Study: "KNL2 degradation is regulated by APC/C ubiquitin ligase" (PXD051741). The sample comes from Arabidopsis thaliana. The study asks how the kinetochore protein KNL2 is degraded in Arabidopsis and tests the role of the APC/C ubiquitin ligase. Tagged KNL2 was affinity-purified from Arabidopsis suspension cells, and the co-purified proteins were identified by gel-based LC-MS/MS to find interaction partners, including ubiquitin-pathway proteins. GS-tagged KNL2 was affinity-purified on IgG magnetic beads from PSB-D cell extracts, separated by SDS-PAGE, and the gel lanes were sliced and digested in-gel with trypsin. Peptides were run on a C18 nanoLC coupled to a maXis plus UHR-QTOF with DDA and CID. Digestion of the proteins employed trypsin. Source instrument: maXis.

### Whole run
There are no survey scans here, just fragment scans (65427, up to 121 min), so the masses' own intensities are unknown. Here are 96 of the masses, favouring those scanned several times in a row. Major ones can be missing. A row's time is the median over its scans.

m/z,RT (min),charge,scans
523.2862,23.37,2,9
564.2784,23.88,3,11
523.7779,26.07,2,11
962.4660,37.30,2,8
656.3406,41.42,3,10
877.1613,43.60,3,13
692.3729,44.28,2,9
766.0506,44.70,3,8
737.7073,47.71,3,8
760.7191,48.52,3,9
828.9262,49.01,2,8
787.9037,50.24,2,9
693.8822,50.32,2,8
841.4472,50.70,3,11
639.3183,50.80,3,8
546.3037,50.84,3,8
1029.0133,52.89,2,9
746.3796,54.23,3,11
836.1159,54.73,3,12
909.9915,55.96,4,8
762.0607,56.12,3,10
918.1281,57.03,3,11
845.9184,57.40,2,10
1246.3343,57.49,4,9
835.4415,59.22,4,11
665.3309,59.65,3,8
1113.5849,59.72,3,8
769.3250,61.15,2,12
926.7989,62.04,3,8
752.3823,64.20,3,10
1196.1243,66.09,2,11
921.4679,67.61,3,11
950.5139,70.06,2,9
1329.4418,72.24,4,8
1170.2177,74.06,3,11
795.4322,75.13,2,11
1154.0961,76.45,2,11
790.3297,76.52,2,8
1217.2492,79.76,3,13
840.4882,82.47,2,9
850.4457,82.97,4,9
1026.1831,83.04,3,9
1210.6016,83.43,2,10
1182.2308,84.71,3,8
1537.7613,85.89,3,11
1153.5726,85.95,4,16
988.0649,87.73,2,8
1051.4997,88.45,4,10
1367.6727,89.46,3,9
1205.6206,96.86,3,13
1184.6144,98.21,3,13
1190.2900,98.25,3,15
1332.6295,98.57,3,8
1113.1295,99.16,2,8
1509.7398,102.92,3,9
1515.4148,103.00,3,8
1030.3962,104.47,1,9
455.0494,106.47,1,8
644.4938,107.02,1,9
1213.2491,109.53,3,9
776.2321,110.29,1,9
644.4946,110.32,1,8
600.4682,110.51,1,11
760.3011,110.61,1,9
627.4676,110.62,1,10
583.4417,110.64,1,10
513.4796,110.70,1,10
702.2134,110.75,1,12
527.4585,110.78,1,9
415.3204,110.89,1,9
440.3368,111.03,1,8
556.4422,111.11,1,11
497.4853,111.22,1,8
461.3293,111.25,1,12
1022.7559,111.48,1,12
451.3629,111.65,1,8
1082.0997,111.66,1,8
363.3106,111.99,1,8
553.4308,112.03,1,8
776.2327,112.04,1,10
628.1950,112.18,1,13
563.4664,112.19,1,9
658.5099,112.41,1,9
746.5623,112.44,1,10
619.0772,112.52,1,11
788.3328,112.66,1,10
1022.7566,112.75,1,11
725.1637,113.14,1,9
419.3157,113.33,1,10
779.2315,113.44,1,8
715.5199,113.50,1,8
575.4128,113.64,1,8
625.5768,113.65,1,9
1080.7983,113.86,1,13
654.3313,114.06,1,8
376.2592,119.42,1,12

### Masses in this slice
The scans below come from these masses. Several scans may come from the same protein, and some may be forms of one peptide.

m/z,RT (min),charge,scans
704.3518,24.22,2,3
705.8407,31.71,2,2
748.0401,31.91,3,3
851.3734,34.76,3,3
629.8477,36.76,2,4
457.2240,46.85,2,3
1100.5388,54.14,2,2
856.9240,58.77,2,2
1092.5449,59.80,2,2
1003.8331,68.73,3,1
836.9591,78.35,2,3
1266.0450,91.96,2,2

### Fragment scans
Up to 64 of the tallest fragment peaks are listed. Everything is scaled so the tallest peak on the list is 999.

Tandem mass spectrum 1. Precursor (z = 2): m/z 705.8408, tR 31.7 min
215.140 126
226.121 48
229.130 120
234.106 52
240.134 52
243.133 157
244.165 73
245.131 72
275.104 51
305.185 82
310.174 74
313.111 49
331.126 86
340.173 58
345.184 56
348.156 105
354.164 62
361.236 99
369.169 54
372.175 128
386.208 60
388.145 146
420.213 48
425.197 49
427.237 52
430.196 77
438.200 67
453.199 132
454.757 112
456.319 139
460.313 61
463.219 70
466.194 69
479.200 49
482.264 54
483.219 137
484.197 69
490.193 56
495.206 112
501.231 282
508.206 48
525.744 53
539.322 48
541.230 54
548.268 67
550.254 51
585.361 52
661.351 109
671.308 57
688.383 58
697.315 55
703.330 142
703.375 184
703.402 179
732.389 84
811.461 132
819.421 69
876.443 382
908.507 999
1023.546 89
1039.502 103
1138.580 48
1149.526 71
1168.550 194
Best hit: LEEYGSAIQDASK
Assignment confidence: very high
From: Serine/threonine-protein phosphatase 5 (PAPP5, Q84XU2)
Interpreted peaks:
a_2 215.140
b_2 243.133
y_3 305.185
b_3-H2O 354.164
b_3 372.175
y_4 420.213
y_5 548.268
y_6 661.351
y_7 732.389
y_8 819.421
y_9 876.443
y_10 1039.502
y_11 1168.550

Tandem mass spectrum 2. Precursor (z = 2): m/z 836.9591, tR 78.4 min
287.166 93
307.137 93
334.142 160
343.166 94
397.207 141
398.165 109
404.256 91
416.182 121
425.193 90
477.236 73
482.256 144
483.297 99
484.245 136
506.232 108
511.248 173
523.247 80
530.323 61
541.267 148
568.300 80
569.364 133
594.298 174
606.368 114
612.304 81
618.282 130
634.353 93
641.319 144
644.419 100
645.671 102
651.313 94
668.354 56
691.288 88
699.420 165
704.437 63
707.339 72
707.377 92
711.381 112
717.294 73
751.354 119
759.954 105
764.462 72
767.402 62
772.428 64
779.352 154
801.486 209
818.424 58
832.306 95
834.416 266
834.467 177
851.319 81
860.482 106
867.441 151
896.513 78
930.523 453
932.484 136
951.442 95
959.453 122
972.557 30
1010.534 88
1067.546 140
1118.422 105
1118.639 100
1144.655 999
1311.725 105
Best hit: DVNSITLESALELLR
Assignment confidence: high
From: DNA topoisomerase (At4g31210, F4JRX3)
Interpreted peaks:
b_4-H2O 398.165
b_4 416.182
b_5-H2O 511.248
y_4 530.323
b_6-H2O 612.304
y_7 801.486
y_8 930.523
b_9 959.453
y_10 1144.655

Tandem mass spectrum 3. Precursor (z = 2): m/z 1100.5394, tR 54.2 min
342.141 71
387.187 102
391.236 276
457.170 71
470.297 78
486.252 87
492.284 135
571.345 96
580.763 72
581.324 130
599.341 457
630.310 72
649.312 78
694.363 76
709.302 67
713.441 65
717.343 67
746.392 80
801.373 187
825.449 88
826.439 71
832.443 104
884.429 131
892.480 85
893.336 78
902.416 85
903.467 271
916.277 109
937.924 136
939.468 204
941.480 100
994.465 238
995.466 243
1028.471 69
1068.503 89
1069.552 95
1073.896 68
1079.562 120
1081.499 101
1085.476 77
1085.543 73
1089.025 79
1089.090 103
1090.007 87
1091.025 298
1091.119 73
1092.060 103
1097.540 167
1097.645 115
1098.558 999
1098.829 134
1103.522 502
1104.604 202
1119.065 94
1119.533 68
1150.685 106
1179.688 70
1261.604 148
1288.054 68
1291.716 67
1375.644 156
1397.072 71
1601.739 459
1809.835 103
Best hit: LVISGEPENPM[+15.9949]NPWGATPFK
Assignment confidence: high
From: AT-rich interactive domain-containing protein 3 (ARID3, Q940Y3)
Interpreted peaks:
int. ISGE 387.187
y_3 391.236
b_5 470.297
y_4 492.284
a_6 571.345
b_6-H2O 581.324
b_6 599.341
y_14^2+ 801.373
y_8 903.467
y_17^2+ 937.924
b_9 939.468
y_18^2+ 994.465
y_11 1261.604
y_12 1375.644
y_14 1601.739
b_17 1809.835

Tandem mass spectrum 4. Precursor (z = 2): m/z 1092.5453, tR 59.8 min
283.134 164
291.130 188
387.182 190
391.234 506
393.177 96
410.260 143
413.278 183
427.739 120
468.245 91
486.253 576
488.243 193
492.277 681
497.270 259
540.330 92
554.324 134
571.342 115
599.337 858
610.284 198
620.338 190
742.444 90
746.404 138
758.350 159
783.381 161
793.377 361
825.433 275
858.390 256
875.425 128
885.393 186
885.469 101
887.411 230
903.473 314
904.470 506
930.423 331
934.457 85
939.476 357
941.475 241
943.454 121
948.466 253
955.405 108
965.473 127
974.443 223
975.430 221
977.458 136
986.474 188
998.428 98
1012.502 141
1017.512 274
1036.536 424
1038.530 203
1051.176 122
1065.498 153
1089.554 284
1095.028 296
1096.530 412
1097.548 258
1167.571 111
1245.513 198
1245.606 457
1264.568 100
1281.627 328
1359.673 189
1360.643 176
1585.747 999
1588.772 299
Compared with scan 3, this peptide measures about 15.99 Da lighter. Shared peaks include that scan's b_6, b_9, y_3, y_4 and y_8. Shifted by that mass, divided by the ion's charge: scan 3's y_11 to 1245.606, y_12 to 1359.673, y_14 to 1585.747, y_14^2+ to 793.377, y_18^2+ to 986.474.
Best hit: LVISGEPENPMNPWGATPFK
Assignment confidence: very high
From: AT-rich interactive domain-containing protein 3 (ARID3, Q940Y3)
Interpreted peaks:
y_3 391.234
b_4 413.278
y_4 492.277
a_6 571.342
b_6 599.337
y_6 620.338
y_14^2+ 793.377
b_8 825.433
y_8-H2O 885.469
y_8 903.473
b_9 939.476
y_18-H2O^2+ 977.458
y_18^2+ 986.474
y_9 1017.512
b_10 1036.536
b_11 1167.571
y_11 1245.606
b_12-NH3 1264.568
b_12 1281.627
y_12 1359.673
b_13-H2O 1360.643
y_14 1585.747

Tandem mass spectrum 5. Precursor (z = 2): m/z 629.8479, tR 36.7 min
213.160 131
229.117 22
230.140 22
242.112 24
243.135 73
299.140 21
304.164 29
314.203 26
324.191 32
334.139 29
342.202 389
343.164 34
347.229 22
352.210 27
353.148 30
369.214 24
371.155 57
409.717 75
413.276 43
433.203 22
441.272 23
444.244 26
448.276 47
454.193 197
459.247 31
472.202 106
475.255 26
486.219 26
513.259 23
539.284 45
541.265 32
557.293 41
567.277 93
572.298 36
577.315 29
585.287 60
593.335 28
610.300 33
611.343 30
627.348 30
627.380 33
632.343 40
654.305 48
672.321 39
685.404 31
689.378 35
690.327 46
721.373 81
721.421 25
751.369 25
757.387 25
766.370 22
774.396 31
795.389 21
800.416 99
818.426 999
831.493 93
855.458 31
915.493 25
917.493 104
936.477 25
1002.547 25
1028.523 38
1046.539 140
Best hit: VLEVPGSETISK
Assignment confidence: very high
From: AT-rich interactive domain-containing protein 3 (ARID3, Q940Y3)
Interpreted peaks:
b_2 213.160
int. EV 229.117
int. PGS 242.112
int. LE 243.135
a_3 314.203
b_3-H2O 324.191
b_3 342.202
y_3 347.229
int. PGSE 371.155
y_8^2+ 409.717
a_4 413.276
b_4 441.272
y_4 448.276
y_9^2+ 459.247
int. PGSET 472.202
y_5 577.315
int. PGSETI 585.287
y_7 721.373
y_8-H2O 800.416
y_8 818.426
y_9 917.493
y_10-H2O 1028.523
y_10 1046.539

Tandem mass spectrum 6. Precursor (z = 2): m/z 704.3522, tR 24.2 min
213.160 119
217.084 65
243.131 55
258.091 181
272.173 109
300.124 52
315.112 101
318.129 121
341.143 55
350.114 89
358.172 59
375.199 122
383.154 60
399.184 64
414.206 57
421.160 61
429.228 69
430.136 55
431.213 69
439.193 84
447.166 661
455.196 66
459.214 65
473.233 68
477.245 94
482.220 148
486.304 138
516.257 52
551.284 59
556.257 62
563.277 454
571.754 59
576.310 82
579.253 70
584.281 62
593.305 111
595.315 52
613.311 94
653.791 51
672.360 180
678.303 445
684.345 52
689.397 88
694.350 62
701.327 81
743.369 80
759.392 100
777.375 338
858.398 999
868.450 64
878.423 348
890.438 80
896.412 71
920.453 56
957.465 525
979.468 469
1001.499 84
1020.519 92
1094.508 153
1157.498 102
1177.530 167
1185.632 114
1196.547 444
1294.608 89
Best hit: LVTDTTVDSTNNK
Assignment confidence: very high
From: AT-rich interactive domain-containing protein 3 (ARID3, Q940Y3)
Interpreted peaks:
b_2 213.160
int. TDT 318.129
y_3-NH3 358.172
y_3 375.199
b_4 429.228
y_4-NH3 459.214
y_5 563.277
b_6-H2O 613.311
y_6 678.303
y_7 777.375
y_8 878.423
y_9 979.468
y_10 1094.508
y_11-H2O 1177.530
y_12 1294.608

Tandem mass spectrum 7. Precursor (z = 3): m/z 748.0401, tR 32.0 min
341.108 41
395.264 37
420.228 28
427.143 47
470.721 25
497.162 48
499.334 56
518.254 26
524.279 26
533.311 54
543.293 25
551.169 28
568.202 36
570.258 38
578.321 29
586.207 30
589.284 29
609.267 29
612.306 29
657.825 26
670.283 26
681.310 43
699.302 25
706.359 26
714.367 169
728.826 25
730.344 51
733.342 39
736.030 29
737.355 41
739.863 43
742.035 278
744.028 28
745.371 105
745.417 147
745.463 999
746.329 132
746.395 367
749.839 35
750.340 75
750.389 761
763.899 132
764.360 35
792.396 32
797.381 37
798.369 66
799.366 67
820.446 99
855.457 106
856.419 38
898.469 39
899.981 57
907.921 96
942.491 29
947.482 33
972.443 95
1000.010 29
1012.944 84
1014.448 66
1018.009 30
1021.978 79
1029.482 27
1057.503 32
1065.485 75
Best hit: QDNSSALVLNDANNESAPVKR
Assignment confidence: high
From: AT-rich interactive domain-containing protein 3 (ARID3, Q940Y3)
Interpreted peaks:
b_3-NH3 341.108
y_4 499.334
y_10^2+ 543.293
b_6-NH3 586.207
y_12^2+ 657.825
b_7-NH3 699.302
y_13^2+ 714.367
precursor-H2O^3+ 742.035
y_14^2+ 763.899
b_8-H2O 797.381
b_8-NH3 798.369
b_8-NH3 isotope 799.366
y_15^2+ 820.446
y_19^2+ 1000.010

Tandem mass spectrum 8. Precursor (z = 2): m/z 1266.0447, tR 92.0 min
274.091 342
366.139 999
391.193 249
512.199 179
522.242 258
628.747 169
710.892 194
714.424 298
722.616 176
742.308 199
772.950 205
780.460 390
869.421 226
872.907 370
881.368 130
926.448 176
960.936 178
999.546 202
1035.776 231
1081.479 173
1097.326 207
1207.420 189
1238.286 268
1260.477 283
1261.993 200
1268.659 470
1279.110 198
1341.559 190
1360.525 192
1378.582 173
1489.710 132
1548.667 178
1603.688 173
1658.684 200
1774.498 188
Best hit: [+42.0106]-MENLTEIESTMESLTEMESER
Assignment confidence: high
From: AT-rich interactive domain-containing protein 3 (ARID3, Q940Y3)
Interpreted peaks:
y_3 391.193
b_6-H2O 742.308
y_7 881.368
y_9 1081.479
y_11 1341.559
y_14 1658.684

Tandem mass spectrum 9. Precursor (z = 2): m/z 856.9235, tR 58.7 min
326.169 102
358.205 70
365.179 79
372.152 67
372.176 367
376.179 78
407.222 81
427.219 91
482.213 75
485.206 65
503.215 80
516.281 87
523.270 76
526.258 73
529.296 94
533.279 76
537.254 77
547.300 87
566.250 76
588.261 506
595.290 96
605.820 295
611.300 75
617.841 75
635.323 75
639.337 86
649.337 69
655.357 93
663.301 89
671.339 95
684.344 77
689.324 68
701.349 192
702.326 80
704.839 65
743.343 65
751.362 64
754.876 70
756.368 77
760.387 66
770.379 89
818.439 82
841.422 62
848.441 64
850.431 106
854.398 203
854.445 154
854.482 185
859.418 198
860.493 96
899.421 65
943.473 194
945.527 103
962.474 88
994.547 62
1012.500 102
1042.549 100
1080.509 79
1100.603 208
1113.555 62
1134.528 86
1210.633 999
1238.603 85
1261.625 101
Best hit: ELEMPAVEILPDNDK
Assignment confidence: very high
From: AT-rich interactive domain-containing protein 3 (ARID3, Q940Y3)
Interpreted peaks:
int. LPD 326.169
b_3 372.176
y_3 376.179
b_4-H2O 485.206
b_4 503.215
y_5 588.261
y_11^2+ 605.820
y_12^2+ 671.339
y_6 701.349
b_7 770.379
b_8 899.421
y_8 943.473
b_9 1012.500
y_9 1042.549
y_11 1210.633

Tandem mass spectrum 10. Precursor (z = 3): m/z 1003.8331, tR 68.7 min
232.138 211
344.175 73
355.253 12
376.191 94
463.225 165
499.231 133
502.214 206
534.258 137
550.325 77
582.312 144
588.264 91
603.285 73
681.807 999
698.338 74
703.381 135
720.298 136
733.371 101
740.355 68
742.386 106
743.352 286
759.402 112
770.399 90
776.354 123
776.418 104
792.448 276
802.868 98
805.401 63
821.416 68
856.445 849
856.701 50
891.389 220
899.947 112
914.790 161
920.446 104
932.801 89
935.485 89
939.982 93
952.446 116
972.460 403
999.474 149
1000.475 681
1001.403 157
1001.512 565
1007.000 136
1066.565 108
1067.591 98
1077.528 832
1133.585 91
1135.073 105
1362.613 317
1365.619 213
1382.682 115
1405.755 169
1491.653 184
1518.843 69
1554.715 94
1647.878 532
Best hit: VSEGELQIPLPLELEPM[+15.9949]NIDNQASGSGR
Assignment confidence: high
From: AT-rich interactive domain-containing protein 3 (ARID3, Q940Y3)
Interpreted peaks:
y_2 232.138
y_4 376.191
y_5 463.225
b_5 502.214
y_6 534.258
int. PLPLE 550.325
int. PLELE 582.312
y_13^2+ 681.807
b_7 743.352
y_8 776.354
y_15^2+ 802.868
b_8 856.445
y_9 891.389
b_9-H2O 935.485
y_18^2+ 972.460
b_10 1066.565
y_20^2+ 1077.528
y_13 1362.613
b_13 1405.755
y_14 1491.653
b_14 1518.843
b_15 1647.878

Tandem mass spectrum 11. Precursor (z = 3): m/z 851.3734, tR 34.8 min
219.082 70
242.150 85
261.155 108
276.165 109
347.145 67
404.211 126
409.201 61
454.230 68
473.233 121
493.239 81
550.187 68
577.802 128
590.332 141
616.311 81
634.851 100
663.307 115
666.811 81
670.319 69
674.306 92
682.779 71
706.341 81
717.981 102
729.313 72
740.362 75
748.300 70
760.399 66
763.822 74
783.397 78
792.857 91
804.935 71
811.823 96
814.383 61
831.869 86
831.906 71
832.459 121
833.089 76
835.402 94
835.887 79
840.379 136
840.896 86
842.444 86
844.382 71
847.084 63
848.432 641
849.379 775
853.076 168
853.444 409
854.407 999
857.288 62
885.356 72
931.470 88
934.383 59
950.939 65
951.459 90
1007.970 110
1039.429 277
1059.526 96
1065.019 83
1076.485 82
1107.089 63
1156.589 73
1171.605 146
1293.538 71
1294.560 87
Best hit: AAEEHDMIASGDHEEFPVNPDNK
Assignment confidence: high
From: AT-rich interactive domain-containing protein 3 (ARID3, Q940Y3)
Interpreted peaks:
y_2 261.155
y_4 473.233
y_11^2+ 663.307
b_13^2+ 682.779
y_7 783.397
y_14^2+ 792.857
b_15^2+ 811.823
b_16^2+ 885.356
y_19^2+ 1076.485

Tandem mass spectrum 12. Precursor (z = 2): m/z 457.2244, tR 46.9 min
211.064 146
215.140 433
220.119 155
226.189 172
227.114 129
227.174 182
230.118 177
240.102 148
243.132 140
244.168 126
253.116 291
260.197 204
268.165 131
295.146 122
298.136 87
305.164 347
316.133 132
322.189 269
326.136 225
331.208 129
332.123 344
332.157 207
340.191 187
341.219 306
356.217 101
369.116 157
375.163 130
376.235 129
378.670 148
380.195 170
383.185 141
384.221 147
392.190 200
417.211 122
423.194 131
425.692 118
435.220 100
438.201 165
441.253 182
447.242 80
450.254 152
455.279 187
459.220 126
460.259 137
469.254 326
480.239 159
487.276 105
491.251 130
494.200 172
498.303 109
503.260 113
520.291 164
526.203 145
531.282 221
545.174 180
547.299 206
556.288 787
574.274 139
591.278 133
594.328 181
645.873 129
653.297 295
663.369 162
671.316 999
Best hit: ELDSFFR
Assignment confidence: low
From: AT-rich interactive domain-containing protein 3 (ARID3, Q940Y3), if the peptide is right
Interpreted peaks:
a_2 215.140
b_2 243.132
y_2-NH3 305.164
y_2 322.189
y_3 469.254
y_4 556.288
y_5-H2O 653.297
y_5 671.316

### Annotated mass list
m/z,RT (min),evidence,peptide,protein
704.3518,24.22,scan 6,LVTDTTVDSTNNK,ARID3
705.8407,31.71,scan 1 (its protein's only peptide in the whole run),LEEYGSAIQDASK,PAPP5 (rests on one peptide)
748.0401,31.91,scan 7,QDNSSALVLNDANNESAPVKR,ARID3
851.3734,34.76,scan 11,AAEEHDMIASGDHEEFPVNPDNK,ARID3
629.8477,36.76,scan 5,VLEVPGSETISK,ARID3
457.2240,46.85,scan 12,ELDSFFR (only a guess),"ARID3, if the peptide is right"
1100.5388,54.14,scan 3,LVISGEPENPM[+15.9949]NPWGATPFK,ARID3
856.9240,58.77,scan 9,ELEMPAVEILPDNDK,ARID3
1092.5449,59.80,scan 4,LVISGEPENPMNPWGATPFK,ARID3
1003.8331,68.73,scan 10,VSEGELQIPLPLELEPM[+15.9949]NIDNQASGSGR,ARID3
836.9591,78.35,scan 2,DVNSITLESALELLR,DNA topoisomerase (F4JRX3)
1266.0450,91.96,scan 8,[+42.0106]-MENLTEIESTMESLTEMESER,ARID3

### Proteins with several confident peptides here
- Scans 3, 4, 5, 6, 7, 8, 9, 10 and 11: 8 peptides of AT-rich interactive domain-containing protein 3 (ARID3, Q940Y3). These scans cover residues 1-21, 190-212, 295-306, 325-339, 392-404, 415-435, 585-612 and 733-752 of its 786 residues. Scan 12 may belong here too.